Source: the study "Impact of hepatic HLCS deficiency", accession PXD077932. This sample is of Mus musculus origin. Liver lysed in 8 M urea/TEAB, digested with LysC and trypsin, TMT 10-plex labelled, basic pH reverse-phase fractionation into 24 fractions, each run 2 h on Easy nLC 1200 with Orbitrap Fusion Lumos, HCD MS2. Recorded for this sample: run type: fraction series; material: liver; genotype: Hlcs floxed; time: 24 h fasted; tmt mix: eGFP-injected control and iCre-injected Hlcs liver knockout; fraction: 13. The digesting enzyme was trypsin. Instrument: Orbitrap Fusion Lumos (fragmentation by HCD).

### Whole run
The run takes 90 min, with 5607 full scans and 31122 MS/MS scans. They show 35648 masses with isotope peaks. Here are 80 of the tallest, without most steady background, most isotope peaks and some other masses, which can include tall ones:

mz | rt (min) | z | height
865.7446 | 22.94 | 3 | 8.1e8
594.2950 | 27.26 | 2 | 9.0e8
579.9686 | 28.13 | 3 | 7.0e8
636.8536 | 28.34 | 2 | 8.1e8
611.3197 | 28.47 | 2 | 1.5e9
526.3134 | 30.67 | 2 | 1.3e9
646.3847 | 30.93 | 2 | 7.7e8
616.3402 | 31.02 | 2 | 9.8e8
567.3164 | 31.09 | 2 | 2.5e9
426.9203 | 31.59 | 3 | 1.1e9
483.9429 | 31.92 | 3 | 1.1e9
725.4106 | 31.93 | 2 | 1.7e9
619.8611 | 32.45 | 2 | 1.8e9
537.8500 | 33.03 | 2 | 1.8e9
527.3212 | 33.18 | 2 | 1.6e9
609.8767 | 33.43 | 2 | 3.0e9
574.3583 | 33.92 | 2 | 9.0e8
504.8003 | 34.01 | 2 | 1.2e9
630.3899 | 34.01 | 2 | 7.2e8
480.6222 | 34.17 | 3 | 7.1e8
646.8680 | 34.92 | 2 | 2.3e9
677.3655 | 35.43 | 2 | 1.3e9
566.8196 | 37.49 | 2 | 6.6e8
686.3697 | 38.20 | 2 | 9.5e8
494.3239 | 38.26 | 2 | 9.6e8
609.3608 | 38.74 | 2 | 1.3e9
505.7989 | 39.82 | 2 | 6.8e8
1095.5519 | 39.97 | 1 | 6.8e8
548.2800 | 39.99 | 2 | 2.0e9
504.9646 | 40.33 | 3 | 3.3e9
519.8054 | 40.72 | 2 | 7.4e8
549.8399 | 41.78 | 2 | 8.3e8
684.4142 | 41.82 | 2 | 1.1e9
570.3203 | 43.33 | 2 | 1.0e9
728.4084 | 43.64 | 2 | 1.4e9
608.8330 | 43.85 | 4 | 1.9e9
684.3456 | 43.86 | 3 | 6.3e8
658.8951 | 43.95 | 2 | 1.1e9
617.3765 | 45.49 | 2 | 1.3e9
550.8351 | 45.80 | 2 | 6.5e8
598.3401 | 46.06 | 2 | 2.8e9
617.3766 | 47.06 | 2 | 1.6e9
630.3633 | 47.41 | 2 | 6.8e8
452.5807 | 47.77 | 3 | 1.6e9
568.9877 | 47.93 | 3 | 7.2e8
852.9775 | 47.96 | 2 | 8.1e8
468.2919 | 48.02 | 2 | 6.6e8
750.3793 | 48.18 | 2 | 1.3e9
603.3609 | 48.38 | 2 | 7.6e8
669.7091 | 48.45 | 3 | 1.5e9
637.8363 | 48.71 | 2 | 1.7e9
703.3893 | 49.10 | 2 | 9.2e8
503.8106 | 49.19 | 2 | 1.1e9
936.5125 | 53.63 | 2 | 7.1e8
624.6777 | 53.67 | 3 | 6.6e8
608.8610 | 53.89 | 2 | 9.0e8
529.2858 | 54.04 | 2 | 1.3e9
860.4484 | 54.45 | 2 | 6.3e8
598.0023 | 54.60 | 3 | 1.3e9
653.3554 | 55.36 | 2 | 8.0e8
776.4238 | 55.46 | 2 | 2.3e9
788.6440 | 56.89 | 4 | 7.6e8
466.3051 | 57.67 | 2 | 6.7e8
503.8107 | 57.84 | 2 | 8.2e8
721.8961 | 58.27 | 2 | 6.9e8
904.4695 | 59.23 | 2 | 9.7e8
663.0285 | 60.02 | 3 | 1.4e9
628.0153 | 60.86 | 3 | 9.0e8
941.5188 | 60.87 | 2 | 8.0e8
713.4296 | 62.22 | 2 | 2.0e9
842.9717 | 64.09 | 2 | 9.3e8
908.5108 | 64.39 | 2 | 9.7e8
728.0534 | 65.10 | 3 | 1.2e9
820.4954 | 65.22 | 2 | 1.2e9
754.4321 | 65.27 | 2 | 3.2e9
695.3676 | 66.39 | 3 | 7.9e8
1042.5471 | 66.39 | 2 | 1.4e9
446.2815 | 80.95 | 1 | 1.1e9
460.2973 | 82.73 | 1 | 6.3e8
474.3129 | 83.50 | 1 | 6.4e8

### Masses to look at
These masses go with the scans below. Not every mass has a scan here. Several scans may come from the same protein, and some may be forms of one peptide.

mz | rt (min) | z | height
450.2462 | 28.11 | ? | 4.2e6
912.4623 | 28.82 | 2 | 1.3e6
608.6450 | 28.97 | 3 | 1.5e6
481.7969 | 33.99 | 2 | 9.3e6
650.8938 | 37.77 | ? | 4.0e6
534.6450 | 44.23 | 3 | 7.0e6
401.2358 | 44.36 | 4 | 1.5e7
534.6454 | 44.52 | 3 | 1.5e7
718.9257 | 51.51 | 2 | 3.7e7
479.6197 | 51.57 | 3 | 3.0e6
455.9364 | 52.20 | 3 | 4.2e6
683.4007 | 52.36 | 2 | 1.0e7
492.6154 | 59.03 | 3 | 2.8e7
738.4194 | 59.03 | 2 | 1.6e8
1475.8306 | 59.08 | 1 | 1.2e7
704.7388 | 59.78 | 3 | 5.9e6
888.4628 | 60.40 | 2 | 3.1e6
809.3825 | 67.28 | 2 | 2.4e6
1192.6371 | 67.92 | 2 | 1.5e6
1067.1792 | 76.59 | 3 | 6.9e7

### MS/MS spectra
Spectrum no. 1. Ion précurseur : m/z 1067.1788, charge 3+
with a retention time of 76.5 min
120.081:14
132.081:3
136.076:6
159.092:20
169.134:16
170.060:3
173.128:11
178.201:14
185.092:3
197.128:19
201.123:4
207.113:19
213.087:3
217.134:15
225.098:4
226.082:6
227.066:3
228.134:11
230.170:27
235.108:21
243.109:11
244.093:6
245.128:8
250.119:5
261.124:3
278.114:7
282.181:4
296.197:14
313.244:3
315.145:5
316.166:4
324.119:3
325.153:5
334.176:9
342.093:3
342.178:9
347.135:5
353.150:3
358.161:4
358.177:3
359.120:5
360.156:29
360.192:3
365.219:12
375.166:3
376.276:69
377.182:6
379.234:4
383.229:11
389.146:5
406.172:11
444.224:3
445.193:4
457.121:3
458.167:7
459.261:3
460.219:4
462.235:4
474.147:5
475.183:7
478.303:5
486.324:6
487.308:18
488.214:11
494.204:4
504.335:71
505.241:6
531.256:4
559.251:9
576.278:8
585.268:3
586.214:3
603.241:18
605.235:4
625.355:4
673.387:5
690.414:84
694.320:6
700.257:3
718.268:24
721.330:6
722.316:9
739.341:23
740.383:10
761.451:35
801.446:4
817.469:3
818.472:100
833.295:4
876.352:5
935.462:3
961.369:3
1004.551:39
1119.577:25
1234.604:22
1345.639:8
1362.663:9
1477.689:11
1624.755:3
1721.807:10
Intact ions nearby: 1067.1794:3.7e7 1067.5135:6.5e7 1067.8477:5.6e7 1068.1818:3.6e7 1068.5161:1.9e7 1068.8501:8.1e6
Peak annotations: -
Rank 1: unidentified

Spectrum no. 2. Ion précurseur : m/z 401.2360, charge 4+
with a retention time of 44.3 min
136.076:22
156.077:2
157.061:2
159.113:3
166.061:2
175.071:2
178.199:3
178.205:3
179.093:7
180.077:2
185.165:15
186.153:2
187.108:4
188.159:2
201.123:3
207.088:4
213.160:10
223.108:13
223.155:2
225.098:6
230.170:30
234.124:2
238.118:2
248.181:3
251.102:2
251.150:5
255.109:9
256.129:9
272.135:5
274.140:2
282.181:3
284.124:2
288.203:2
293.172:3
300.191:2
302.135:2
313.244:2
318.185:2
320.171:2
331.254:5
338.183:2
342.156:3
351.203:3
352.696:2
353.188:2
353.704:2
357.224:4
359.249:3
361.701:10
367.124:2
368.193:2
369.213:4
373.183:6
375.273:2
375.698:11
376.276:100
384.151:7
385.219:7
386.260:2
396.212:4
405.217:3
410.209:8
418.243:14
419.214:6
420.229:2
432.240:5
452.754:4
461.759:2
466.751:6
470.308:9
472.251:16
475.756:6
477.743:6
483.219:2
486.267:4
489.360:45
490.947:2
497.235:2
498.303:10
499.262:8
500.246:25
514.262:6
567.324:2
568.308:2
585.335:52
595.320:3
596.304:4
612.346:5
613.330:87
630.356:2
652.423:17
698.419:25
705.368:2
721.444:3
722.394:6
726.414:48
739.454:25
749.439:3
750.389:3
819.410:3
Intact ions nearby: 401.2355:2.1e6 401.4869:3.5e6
Peak annotations: y1 (376.28), y2 (489.36), y3 (652.42), y4 (739.45), b3 (385.22), b4 (514.26), b5 (613.33), b6 (726.41), b7^2+ (432.24), b8^2+ (475.76), y1-NH3 (359.25), y4-H2O (721.44), b3-NH3 (368.19), b4-NH3 (497.24), b5-H2O (595.32), b5-NH3 (596.30), b8-H2O^2+ (466.75), a2 (201.12), a3 (357.22), a4 (486.27), a5 (585.34), a6 (698.42), int VL-CO (185.17), int HS-H2O (207.09), int VL (213.16), int SY-CO (223.11), int LH-CO (223.16), int HS (225.10), int SY (251.10), int LH (251.15), int DR (272.14), int LHS-H2O (320.17), int LHS (338.18), int REVL (498.30), int DREV (500.25), imm Y (136.08), tag ion (230.17)
Rank 1: IDREVLHSYLK[+229.1629] (99%)
Protein: Mitochondrial-processing peptidase subunit alpha (Pmpca, Q9DC61)

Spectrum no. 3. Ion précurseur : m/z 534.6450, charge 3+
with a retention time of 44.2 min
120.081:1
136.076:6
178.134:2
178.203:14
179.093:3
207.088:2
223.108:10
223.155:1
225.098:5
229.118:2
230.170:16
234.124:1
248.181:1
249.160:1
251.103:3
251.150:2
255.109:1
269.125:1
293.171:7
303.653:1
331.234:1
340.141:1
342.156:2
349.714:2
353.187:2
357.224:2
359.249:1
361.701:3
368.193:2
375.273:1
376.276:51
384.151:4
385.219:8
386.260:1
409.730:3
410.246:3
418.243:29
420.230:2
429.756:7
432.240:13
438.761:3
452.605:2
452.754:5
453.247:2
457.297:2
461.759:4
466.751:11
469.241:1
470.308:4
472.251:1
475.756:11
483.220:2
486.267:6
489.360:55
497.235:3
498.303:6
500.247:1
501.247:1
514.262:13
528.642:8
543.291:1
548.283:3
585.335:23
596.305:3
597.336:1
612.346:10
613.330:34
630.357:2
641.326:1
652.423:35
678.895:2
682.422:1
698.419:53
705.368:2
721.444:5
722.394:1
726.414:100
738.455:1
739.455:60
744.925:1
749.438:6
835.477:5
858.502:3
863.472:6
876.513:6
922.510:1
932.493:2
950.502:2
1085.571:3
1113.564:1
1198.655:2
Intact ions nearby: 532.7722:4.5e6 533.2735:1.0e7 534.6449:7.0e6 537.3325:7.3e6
The same neutral mass as scan 2, at another charge and at about the same time. The peaks in common include that scan's b5, b6, b7^2+, b8^2+, y1, y2, y3 and y4.
Peak annotations: y1 (376.28), y2 (489.36), y3 (652.42), y4 (739.46), y5 (876.51), y5^2+ (438.76), y10^2+ (744.93), b2 (229.12), b3 (385.22), b4 (514.26), b5 (613.33), b6 (726.41), b7 (863.47), b7^2+ (432.24), b8 (950.50), b8^2+ (475.76), b9 (1113.56), y1-NH3 (359.25), y4-H2O (721.44), y5-H2O (858.50), y5-H2O^2+ (429.76), y9-NH3^2+ (678.90), b3-NH3 (368.19), b4-NH3 (497.24), b5-NH3 (596.31), b8-H2O (932.49), b8-H2O^2+ (466.75), b9-H2O^2+ (548.28), a3 (357.22), a4 (486.27), a5 (585.34), a6 (698.42), a7 (835.48), a8 (922.51), a9 (1085.57), p-H2O^3+ (528.64), int HS-H2O (207.09), int SY-CO (223.11), int LH-CO (223.16), int HS (225.10), int SY (251.10), int LH (251.15), int REVL (498.30), int DREV (500.25), int LHSY (501.25), imm Y (136.08), tag ion (230.17)
Rank 1: IDREVLHSYLK[+229.1629] (99%)
Protein: Mitochondrial-processing peptidase subunit alpha (Pmpca, Q9DC61)

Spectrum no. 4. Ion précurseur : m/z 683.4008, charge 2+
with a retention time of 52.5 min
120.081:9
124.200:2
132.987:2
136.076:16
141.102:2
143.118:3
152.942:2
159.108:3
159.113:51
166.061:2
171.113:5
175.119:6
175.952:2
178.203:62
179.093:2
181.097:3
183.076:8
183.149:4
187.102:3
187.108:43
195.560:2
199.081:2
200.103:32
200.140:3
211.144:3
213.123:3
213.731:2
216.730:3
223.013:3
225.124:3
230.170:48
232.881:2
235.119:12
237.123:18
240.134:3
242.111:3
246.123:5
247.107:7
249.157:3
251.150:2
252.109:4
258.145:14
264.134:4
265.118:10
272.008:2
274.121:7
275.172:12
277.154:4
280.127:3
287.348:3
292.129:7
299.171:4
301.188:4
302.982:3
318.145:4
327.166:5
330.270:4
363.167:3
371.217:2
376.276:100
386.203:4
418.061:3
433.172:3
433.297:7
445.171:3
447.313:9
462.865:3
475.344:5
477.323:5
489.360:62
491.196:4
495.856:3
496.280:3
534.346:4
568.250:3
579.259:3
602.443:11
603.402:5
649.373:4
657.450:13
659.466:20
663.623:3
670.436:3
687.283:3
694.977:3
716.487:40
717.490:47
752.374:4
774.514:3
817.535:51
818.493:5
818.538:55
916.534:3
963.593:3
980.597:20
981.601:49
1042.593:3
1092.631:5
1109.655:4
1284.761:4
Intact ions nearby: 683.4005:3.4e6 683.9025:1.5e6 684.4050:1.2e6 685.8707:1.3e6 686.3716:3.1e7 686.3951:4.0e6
Peak annotations: y1 (376.28), y2 (489.36), y3 (602.44), y4 (659.47), y5 (716.49), y6 (817.54), y7 (980.60), b2 (187.11), b3 (258.15), b4 (386.20), b3-H2O (240.13), a2 (159.11), int VA-CO (143.12), int VA (171.11), int AQ (200.10), int YT-CO (237.12), int YT-H2O (247.11), int QY-CO (264.13), int YT (265.12), int QY (292.13), int VAQ (299.17), int AQY (363.17), imm Y (136.08), tag ion (230.17)
Rank 1: SVAQYTGGIIK[+229.1629] (99%)
Protein: Mitochondrial-processing peptidase subunit alpha (Pmpca, Q9DC61)

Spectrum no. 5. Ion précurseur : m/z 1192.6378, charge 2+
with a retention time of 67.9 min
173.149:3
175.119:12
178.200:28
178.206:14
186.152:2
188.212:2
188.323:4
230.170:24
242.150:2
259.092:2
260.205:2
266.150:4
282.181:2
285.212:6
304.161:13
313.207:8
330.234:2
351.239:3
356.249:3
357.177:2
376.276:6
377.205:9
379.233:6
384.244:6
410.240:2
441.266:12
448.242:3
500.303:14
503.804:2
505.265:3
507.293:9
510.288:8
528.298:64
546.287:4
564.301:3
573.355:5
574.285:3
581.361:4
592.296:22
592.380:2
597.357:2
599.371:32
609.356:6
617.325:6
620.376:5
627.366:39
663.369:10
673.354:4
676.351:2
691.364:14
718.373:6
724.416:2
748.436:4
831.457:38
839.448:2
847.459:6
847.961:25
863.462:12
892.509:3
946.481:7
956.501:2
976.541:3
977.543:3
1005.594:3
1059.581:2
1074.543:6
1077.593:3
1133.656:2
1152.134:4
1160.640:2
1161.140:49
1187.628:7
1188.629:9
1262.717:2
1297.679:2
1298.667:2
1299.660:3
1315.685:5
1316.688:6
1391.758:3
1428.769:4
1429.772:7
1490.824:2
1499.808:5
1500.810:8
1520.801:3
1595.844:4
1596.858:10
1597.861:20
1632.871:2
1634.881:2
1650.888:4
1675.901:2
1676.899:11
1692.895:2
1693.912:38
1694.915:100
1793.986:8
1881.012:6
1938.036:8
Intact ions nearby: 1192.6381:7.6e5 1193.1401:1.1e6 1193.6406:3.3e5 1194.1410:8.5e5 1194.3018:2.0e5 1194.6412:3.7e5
Peak annotations: y1 (175.12), y2 (304.16), y4 (546.29), y5 (617.33), y6 (718.37), y7 (831.46), y8 (946.48), y9 (1074.54), y10 (1187.63), y11 (1315.69), y12 (1428.77), y13 (1499.81), y14 (1596.86), y15 (1693.91), y15^2+ (847.46), b1 (377.21), b2 (448.24), b3 (505.27), b4 (592.30), b5 (691.36), b8 (956.50), y11-H2O (1297.68), y11-NH3 (1298.67), y15-H2O (1675.90), y15-NH3 (1676.90), b2-CH4SO (384.24), b3-CH4SO (441.27), b4-CH4SO (528.30), b4-H2O (574.29), b5-CH4SO (627.37), b5-H2O (673.35), b6-CH4SO (724.42), b8-CH4SO (892.51), b9-CH4SO (1005.59), b10-CH4SO (1133.66), a4 (564.30), a5 (663.37), p-CH4SO^2+ (1160.64), int PPA (266.15), int PAL (282.18), int LQD (357.18), int PPAL (379.23), int PALQ (410.24), int PPALQ (507.29), int PPALQL (620.38), tag ion (230.17), y10 iso1 (1188.63), y11-NH3 iso1 (1299.66), y11 iso1 (1316.69), y12 iso1 (1429.77), y13 iso1 (1500.81)
Rank 1: [+229.1629]-M[+15.9949]AGSVPPALQLQDLTALEER (99%)
Protein: Aspartate dehydrogenase domain-containing protein (Aspdh, Q9DCQ2)

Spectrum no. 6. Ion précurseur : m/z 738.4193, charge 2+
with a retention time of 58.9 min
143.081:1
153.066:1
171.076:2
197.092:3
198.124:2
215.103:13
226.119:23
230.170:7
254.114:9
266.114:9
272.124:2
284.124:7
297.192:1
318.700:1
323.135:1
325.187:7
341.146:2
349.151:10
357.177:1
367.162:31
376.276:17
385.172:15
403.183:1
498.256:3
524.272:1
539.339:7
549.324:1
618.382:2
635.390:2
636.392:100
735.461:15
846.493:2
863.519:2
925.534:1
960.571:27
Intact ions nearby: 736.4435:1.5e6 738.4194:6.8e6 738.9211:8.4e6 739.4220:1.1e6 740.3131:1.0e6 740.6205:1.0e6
Peak annotations: y1 (376.28), y2 (539.34), y3 (636.39), y4 (735.46), y5 (863.52), y6 (960.57), b2 (215.10), b4 (403.18), y3-H2O (618.38), y5-NH3 (846.49), b2-H2O (197.09), b3-H2O (284.12), b4-H2O (385.17), b5-H2O (498.26), int PQ-CO (198.12), int PQ (226.12), int PQV (325.19), tag ion (230.17)
Rank 1: [+42.0106]-ATSTLPQVPYK[+229.1629] (99%)
Protein: Aspartate dehydrogenase domain-containing protein (Aspdh, Q9DCQ2)

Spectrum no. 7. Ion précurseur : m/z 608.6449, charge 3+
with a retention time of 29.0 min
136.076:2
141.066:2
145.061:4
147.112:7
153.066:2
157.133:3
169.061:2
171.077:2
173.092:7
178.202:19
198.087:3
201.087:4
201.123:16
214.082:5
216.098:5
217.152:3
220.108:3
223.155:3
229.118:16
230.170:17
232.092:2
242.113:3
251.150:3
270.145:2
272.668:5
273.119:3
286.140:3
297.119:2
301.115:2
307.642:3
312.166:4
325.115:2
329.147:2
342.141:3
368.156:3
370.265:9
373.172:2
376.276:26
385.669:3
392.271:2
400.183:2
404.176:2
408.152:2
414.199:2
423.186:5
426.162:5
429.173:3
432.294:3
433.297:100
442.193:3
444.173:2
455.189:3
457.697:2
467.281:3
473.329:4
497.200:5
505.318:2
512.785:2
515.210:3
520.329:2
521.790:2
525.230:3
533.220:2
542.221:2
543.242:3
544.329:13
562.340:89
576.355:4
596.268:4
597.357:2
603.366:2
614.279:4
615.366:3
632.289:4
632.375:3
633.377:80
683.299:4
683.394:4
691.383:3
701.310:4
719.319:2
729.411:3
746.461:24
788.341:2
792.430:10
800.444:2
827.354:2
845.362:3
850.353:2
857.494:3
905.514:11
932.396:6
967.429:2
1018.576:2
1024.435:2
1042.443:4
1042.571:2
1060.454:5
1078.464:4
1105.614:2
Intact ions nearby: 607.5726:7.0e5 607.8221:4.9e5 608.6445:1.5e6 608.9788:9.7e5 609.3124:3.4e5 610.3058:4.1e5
Peak annotations: y1 (376.28), y2 (433.30), y2^2+ (217.15), y3 (562.34), y4 (633.38), y5 (746.46), y8 (1018.58), y9 (1105.61), b2 (229.12), b3 (286.14), b4 (373.17), b7 (632.29), b8 (719.32), b12 (1078.46), y3-H2O (544.33), y3-H2O^2+ (272.67), y4-H2O (615.37), y6-NH3 (857.49), b5-H2O (442.19), b6-H2O (543.24), b7-H2O (614.28), b8-H2O (701.31), b9-H2O (788.34), b10-H2O (845.36), b11-H2O (932.40), b12-H2O (1060.45), a2 (201.12), int GS (145.06), int TA (173.09), int SQ-H2O (198.09), int AE (201.09), int GSS-H2O (214.08), int SQ (216.10), int GSS (232.09), int GSQ (273.12), tag ion (230.17)
Rank 1: VEGSSTASSGSQLAEGK[+229.1629] (99%)
Protein: Constitutive coactivator of PPAR-gamma-like protein 1 (FAM120A, Q6A0A9)

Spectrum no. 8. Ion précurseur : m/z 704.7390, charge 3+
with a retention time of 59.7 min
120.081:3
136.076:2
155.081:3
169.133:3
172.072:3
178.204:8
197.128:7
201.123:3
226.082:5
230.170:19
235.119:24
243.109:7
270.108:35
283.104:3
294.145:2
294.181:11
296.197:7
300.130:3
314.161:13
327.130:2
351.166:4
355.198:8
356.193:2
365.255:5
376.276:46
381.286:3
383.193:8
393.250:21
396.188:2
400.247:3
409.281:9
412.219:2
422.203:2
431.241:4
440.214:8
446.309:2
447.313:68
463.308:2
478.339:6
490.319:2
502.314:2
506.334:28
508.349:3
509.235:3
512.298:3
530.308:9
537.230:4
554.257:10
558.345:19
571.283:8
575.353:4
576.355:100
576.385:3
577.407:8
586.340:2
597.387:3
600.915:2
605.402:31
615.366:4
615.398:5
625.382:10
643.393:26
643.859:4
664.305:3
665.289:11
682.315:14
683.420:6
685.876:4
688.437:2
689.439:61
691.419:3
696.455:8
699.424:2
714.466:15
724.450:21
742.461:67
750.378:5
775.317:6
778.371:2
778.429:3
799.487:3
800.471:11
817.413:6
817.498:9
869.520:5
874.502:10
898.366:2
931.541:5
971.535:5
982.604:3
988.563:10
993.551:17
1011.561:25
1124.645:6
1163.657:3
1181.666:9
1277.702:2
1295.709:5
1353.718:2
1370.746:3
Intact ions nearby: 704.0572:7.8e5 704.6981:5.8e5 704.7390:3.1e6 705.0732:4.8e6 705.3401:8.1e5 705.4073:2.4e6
Peak annotations: y1 (376.28), y2 (447.31), y3 (576.36), y4 (689.44), y5 (817.50), y6 (931.54), y7 (988.56), y11 (1370.75), y11^2+ (685.88), b2 (235.12), b4 (431.24), b5 (530.31), b6 (643.39), b7 (742.46), b10 (1011.56), b11 (1124.65), b12 (1181.67), b13 (1295.71), y3-H2O (558.35), y5-H2O (799.49), y5-NH3 (800.47), y5-H2O^2+ (400.25), y7-NH3 (971.54), y11-NH3 (1353.72), b3-H2O (314.16), b5-H2O (512.30), b6-H2O (625.38), b7-H2O (724.45), b10-H2O (993.55), b12-H2O (1163.66), b13-H2O (1277.70), a5 (502.31), a6 (615.40), a7 (714.47), int PG (155.08), int PV-CO (169.13), int GN (172.07), int PV (197.13), int NQ (243.11), int PGD (270.11), int PPV (294.18), int PVV (296.20), int GNQ (300.13), int NQL (356.19), int PGDL (383.19), int PPVV (393.25), int PVVL (409.28), int PGDLG (440.21), int PPVVL (506.33), int PVVLV (508.35), int PGDLGN (554.26), int PPVVLV (605.40), tag ion (230.17)
Rank 1: HPPVVLVPGDLGNQLEAK[+229.1629] (99%)
Protein: Lysosomal phospholipase A and acyltransferase (Pla2g15, Q8VEB4)

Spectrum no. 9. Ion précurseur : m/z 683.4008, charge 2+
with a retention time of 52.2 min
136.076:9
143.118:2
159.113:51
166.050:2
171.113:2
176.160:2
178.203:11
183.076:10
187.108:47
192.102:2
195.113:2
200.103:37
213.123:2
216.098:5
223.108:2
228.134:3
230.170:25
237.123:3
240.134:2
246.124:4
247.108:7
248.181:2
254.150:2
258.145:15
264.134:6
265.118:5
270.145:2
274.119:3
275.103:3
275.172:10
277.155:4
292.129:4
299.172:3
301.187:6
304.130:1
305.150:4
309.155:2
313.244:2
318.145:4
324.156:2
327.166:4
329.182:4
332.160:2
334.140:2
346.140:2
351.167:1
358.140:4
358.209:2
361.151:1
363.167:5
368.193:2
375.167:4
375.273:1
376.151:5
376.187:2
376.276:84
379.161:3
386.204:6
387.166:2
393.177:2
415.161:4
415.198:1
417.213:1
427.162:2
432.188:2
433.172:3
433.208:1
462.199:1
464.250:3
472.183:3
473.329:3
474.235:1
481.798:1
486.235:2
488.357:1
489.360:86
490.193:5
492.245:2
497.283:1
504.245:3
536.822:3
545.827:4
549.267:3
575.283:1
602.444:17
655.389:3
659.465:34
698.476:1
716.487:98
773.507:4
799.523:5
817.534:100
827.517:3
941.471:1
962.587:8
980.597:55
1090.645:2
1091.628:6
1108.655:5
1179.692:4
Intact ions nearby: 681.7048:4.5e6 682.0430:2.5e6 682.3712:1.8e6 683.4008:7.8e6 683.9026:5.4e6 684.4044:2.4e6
The same precursor as scan 4 and at about the same time. Shared peaks include that scan's b4, y1, y2, y3, y4, y5, y6 and y7.
Peak annotations: y1 (376.28), y2 (489.36), y3 (602.44), y4 (659.47), y5 (716.49), y6 (817.53), y7 (980.60), y8 (1108.66), y9 (1179.69), b2 (187.11), b3 (258.15), b4 (386.20), b5 (549.27), y6-H2O (799.52), y7-H2O (962.59), y7-H2O^2+ (481.80), y8-H2O (1090.65), y8-NH3 (1091.63), y8-H2O^2+ (545.83), b3-H2O (240.13), b4-H2O (368.19), a2 (159.11), a4 (358.21), int VA-CO (143.12), int VA (171.11), int AQ (200.10), int TGG (216.10), int GGI (228.13), int YT-CO (237.12), int YT-H2O (247.11), int QY-CO (264.13), int YT (265.12), int QY (292.13), int VAQ (299.17), int TGGI (329.18), int AQY (363.17), int QYT-H2O (375.17), int YTGG (379.16), int QYT (393.18), imm Y (136.08), tag ion (230.17)
Rank 1: SVAQYTGGIIK[+229.1629] (99%)
Protein: Mitochondrial-processing peptidase subunit alpha (Pmpca, Q9DC61)

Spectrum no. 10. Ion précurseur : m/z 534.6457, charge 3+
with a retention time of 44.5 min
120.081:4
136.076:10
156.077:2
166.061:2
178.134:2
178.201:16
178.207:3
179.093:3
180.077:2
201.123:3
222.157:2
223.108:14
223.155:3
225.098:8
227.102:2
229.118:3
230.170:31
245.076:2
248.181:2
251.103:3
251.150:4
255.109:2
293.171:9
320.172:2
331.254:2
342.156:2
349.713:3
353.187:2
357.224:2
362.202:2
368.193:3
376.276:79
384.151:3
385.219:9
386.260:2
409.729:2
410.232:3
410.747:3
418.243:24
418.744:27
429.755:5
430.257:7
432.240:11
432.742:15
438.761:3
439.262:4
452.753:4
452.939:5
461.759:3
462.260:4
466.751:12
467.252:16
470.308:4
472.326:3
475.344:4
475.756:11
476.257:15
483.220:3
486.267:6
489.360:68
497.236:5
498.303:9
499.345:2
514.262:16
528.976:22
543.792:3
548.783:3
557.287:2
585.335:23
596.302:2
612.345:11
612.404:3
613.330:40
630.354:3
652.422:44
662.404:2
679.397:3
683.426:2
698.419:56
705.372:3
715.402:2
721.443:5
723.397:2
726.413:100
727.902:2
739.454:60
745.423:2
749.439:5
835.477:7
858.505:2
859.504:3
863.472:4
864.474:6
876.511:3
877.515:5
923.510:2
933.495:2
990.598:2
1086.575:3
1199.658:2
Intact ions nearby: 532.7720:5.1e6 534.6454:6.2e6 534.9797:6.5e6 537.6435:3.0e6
The same neutral mass as scan 2, in a different charge state and at about the same time. Recurring here: that scan's b5, b6, b7^2+, b8^2+, y1, y2, y3 and y4.
Peak annotations: y1 (376.28), y2 (489.36), y3 (652.42), y4 (739.45), y5 (876.51), y5^2+ (438.76), b2 (229.12), b3 (385.22), b4 (514.26), b5 (613.33), b6 (726.41), b7 (863.47), b7^2+ (432.24), b8^2+ (475.76), b9^2+ (557.29), y4-H2O (721.44), y5-H2O (858.51), y5-H2O^2+ (429.76), b3-NH3 (368.19), b4-NH3 (497.24), b5-NH3 (596.30), b8-H2O^2+ (466.75), a2 (201.12), a3 (357.22), a4 (486.27), a5 (585.34), a6 (698.42), a7 (835.48), int SY-CO (223.11), int LH-CO (223.16), int HS (225.10), int SY (251.10), int LH (251.15), int REVL (498.30), imm Y (136.08), tag ion (230.17)
Rank 1: IDREVLHSYLK[+229.1629] (99%)
Protein: Mitochondrial-processing peptidase subunit alpha (Pmpca, Q9DC61)

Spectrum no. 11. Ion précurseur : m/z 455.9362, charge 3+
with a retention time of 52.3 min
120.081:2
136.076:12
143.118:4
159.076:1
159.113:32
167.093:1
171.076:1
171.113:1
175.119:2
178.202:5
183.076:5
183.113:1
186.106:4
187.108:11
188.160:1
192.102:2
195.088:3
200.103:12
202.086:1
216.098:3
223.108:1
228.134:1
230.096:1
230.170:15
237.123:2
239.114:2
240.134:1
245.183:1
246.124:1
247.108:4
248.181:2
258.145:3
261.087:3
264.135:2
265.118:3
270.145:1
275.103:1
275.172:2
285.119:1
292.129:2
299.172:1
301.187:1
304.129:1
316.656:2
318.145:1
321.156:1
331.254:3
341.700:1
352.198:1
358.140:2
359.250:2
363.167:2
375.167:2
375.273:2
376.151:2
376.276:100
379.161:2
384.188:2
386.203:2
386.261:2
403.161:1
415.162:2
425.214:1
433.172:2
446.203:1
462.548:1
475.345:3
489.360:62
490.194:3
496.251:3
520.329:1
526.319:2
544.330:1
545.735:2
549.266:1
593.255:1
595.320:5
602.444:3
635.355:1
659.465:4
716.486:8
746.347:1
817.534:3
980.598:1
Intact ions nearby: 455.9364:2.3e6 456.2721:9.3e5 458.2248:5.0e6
Same neutral mass as scan 4, at another charge and at about the same time. Recurring here: that scan's b4, y1, y2, y3, y4, y5, y6 and y7.
Peak annotations: y1 (376.28), y2 (489.36), y2^2+ (245.18), y3 (602.44), y4 (659.47), y5 (716.49), y6 (817.53), y7 (980.60), b2 (187.11), b3 (258.15), b4 (386.20), b5 (549.27), y1-NH3 (359.25), b3-H2O (240.13), b8-H2O (746.35), a2 (159.11), int VA-CO (143.12), int TG (159.08), int VA (171.11), int AQ (200.10), int TGG (216.10), int GGI (228.13), int YT-CO (237.12), int YT-H2O (247.11), int QY-CO (264.14), int YT (265.12), int QY (292.13), int VAQ (299.17), int AQY (363.17), int YTGG (379.16), imm Y (136.08), tag ion (230.17)
Rank 1: SVAQYTGGIIK[+229.1629] (99%)
Protein: Mitochondrial-processing peptidase subunit alpha (Pmpca, Q9DC61)

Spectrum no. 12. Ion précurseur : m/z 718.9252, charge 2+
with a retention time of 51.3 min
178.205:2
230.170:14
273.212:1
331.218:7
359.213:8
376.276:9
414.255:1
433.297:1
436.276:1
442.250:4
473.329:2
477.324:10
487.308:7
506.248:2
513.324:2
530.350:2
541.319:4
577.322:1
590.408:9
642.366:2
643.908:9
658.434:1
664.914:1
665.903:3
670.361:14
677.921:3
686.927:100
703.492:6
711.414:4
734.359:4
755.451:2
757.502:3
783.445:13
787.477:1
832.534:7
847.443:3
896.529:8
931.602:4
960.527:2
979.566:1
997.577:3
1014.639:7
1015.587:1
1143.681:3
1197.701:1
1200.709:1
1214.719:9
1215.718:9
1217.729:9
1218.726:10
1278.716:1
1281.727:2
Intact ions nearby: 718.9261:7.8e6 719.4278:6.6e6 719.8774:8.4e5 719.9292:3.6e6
Peak annotations: y1 (376.28), y2 (477.32), y3 (590.41), y4 (703.49), y5 (832.53), y6 (931.60), b1 (359.21), b2 (506.25), b4 (734.36), b5 (847.44), b6 (960.53), y7-CH4SO (1014.64), b2-CH4SO (442.25), b3-CH4SO (541.32), b4-CH4SO (670.36), b5-CH4SO (783.45), b6-CH4SO (896.53), b7-CH4SO (997.58), a1 (331.22), a3 (577.32), p-CH4SO^2+ (686.93), tag ion (230.17)
Rank 1: [+229.1629]-EM[+15.9949]VEIITK[+229.1629] (99%)
Protein: Mitochondrial-processing peptidase subunit alpha (Pmpca, Q9DC61)

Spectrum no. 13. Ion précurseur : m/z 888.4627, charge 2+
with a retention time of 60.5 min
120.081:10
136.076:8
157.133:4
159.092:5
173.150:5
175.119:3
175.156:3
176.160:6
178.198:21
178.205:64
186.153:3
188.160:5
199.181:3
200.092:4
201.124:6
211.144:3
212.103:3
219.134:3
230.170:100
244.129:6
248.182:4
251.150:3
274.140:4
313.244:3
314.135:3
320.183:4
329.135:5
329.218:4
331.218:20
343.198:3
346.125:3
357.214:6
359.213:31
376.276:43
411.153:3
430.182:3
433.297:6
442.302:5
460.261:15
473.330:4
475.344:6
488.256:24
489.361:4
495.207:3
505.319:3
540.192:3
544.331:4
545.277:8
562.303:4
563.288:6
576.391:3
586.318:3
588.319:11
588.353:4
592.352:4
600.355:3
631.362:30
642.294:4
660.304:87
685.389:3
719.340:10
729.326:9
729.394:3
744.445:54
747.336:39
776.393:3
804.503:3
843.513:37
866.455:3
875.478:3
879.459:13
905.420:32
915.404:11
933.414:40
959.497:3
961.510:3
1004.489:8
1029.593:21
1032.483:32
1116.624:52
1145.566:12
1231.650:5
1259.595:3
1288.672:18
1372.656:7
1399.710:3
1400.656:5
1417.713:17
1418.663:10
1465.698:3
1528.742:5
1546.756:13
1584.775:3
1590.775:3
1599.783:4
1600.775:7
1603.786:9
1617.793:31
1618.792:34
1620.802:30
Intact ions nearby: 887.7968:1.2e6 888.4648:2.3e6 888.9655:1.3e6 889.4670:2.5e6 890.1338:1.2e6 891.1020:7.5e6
Peak annotations: -
Rank 1: no confident match

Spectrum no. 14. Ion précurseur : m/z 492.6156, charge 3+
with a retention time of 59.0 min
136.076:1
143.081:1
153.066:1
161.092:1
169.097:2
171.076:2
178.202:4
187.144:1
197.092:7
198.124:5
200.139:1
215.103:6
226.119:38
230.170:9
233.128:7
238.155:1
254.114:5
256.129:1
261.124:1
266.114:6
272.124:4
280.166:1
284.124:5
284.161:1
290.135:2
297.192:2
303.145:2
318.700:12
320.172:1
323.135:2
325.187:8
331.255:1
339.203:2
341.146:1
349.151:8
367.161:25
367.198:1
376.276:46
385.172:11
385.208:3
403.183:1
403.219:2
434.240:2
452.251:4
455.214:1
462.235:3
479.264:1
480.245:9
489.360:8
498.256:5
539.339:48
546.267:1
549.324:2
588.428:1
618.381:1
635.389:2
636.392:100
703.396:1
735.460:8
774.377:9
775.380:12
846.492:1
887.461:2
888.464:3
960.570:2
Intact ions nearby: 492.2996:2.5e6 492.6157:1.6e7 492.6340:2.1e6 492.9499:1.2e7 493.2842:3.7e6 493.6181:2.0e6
Same neutral mass as scan 6, in a different charge state and at about the same time. The peaks in common include that scan's b2, b4, y1, y2, y3, y4 and y6.
Peak annotations: y1 (376.28), y2 (539.34), y3 (636.39), y3^2+ (318.70), y4 (735.46), y6 (960.57), b2 (215.10), b4 (403.18), y3-H2O (618.38), y5-NH3 (846.49), b2-H2O (197.09), b3-H2O (284.12), b4-H2O (385.17), b5-H2O (498.26), int PQ-CO (198.12), int PQ (226.12), int PY-CO (233.13), int PY (261.12), int TST-H2O (272.12), int TST (290.14), int PQV (325.19), int LPQ (339.20), int TSTL (403.22), imm Y (136.08), tag ion (230.17)
Rank 1: [+42.0106]-ATSTLPQVPYK[+229.1629] (99%)
Protein: Aspartate dehydrogenase domain-containing protein (Aspdh, Q9DCQ2)

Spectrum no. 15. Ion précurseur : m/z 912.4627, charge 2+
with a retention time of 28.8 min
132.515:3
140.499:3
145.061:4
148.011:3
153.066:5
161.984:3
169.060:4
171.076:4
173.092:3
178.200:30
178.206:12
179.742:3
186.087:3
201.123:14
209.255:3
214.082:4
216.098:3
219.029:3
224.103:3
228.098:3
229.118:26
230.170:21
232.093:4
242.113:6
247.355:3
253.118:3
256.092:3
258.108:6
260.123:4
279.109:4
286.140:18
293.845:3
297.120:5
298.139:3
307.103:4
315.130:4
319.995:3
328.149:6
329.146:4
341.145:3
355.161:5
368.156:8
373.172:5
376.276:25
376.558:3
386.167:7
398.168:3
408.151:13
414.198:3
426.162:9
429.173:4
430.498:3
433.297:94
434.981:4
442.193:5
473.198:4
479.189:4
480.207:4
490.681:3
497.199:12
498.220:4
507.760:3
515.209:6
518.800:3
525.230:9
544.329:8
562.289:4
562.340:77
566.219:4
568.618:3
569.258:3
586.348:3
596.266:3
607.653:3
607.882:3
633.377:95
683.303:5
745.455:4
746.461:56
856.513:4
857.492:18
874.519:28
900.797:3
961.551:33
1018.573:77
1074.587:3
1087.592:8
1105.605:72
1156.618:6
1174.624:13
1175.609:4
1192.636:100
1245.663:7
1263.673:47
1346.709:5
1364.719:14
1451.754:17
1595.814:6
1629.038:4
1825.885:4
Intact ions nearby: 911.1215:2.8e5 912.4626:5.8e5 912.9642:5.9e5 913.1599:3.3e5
The same neutral mass as scan 7, in a different charge state and at about the same time. The peaks in common include scan 7's b4, y1, y2, y3, y4, y5, y8 and y9.
Peak annotations: y1 (376.28), y2 (433.30), y3 (562.34), y4 (633.38), y5 (746.46), y6 (874.52), y7 (961.55), y8 (1018.57), y9 (1105.61), y10 (1192.64), y11 (1263.67), y12 (1364.72), y13 (1451.75), y15 (1595.81), b2 (229.12), b3 (286.14), b4 (373.17), y3-H2O (544.33), y6-H2O (856.51), y6-NH3 (857.49), y9-H2O (1087.59), y10-H2O (1174.62), y10-NH3 (1175.61), y11-H2O (1245.66), y12-H2O (1346.71), b4-H2O (355.16), b5-H2O (442.19), a2 (201.12), int GS (145.06), int TA (173.09), int GSS-H2O (214.08), int SQ (216.10), int GSS (232.09), int STA-H2O (242.11), int AEG (258.11), int STA (260.12), tag ion (230.17)
Rank 1: VEGSSTASSGSQLAEGK[+229.1629] (99%)
Protein: Constitutive coactivator of PPAR-gamma-like protein 1 (FAM120A, Q6A0A9)

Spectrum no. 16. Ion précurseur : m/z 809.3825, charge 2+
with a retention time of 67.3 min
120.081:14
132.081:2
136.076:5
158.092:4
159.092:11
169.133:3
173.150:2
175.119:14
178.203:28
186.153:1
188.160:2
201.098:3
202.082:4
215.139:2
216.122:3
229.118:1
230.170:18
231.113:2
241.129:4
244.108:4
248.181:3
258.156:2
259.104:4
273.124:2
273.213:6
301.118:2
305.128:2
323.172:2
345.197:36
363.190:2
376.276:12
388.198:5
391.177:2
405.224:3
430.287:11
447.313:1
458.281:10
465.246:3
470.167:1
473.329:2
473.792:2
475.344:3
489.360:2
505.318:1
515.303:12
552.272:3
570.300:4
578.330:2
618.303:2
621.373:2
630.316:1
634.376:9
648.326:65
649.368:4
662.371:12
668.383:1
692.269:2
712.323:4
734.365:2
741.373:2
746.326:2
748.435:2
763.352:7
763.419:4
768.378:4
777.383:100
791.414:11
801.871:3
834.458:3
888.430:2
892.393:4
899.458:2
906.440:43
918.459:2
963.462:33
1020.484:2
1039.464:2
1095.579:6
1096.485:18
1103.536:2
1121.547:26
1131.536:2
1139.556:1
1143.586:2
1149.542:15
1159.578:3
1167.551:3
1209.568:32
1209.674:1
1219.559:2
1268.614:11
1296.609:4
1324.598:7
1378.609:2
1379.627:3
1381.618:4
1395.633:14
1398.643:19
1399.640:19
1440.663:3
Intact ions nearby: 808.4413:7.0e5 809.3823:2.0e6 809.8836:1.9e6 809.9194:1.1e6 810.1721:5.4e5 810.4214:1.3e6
Peak annotations: y1 (175.12), y5 (712.32), b1 (345.20), b2 (458.28), b3 (515.30), b4 (662.37), b5 (791.41), b6 (906.44), b7 (963.46), b8 (1149.54), b9 (1296.61), y1-NH3 (158.09), y2-CH4SO (258.16), y2-NH3 (305.13), y3-CH4SO (405.22), y5-CH4SO (648.33), y6-CH4SO (763.35), y7-CH4SO (892.39), y8-CH4SO (1039.46), y9-CH4SO (1096.49), y10-CH4SO (1209.57), b6-H2O (888.43), b8-H2O (1131.54), a2 (430.29), a4 (634.38), a5 (763.42), a8 (1121.55), a9 (1268.61), p-CH4SO^2+ (777.38), int GWF (391.18), imm F (120.08), imm W (159.09), tag ion (230.17)
Rank 1: [+229.1629]-DIGFEDGWFM[+15.9949]R (99%)
Protein: Lysosomal phospholipase A and acyltransferase (Pla2g15, Q8VEB4)

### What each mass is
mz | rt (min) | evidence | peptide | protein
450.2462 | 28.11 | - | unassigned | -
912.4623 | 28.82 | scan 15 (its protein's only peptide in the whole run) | VEGSSTASSGSQLAEGK[+229.1629] | FAM120A (rests on one peptide)
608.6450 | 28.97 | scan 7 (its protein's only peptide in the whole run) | VEGSSTASSGSQLAEGK[+229.1629] | FAM120A (rests on one peptide)
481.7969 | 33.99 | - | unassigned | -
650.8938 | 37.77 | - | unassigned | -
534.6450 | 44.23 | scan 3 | IDREVLHSYLK[+229.1629] | Pmpca
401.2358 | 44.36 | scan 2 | IDREVLHSYLK[+229.1629] | Pmpca
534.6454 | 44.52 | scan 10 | IDREVLHSYLK[+229.1629] | Pmpca
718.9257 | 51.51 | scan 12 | [+229.1629]-EM[+15.9949]VEIITK[+229.1629] | Pmpca
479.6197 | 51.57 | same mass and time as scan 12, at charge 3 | [+229.1629]-EM[+15.9949]VEIITK[+229.1629] | Pmpca
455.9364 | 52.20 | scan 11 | SVAQYTGGIIK[+229.1629] | Pmpca
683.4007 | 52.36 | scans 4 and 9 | SVAQYTGGIIK[+229.1629] | Pmpca
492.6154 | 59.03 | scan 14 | [+42.0106]-ATSTLPQVPYK[+229.1629] | Aspdh
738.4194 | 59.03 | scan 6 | [+42.0106]-ATSTLPQVPYK[+229.1629] | Aspdh
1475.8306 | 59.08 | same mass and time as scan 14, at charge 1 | [+42.0106]-ATSTLPQVPYK[+229.1629] | Aspdh
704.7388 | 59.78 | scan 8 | HPPVVLVPGDLGNQLEAK[+229.1629] | Pla2g15
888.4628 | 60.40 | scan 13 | unassigned | -
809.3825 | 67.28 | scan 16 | [+229.1629]-DIGFEDGWFM[+15.9949]R | Pla2g15
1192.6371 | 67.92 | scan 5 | [+229.1629]-M[+15.9949]AGSVPPALQLQDLTALEER | Aspdh
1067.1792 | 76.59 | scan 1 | unassigned | -

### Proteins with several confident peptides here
- Scans 2, 3, 4, 9, 10, 11 and 12: 3 peptides of Mitochondrial-processing peptidase subunit alpha (Pmpca, Q9DC61). These scans cover residues 232-242, 288-298 and 402-409 of its 524 residues.
- Scans 5, 6 and 14: 2 peptides of Aspartate dehydrogenase domain-containing protein (Aspdh, Q9DCQ2). These scans cover residues 2-12 and 51-70 of its 287 residues.
- Scans 8 and 16: 2 peptides of Lysosomal phospholipase A and acyltransferase (Pla2g15, Q8VEB4). These scans cover residues 37-54 and 301-311 of its 412 residues.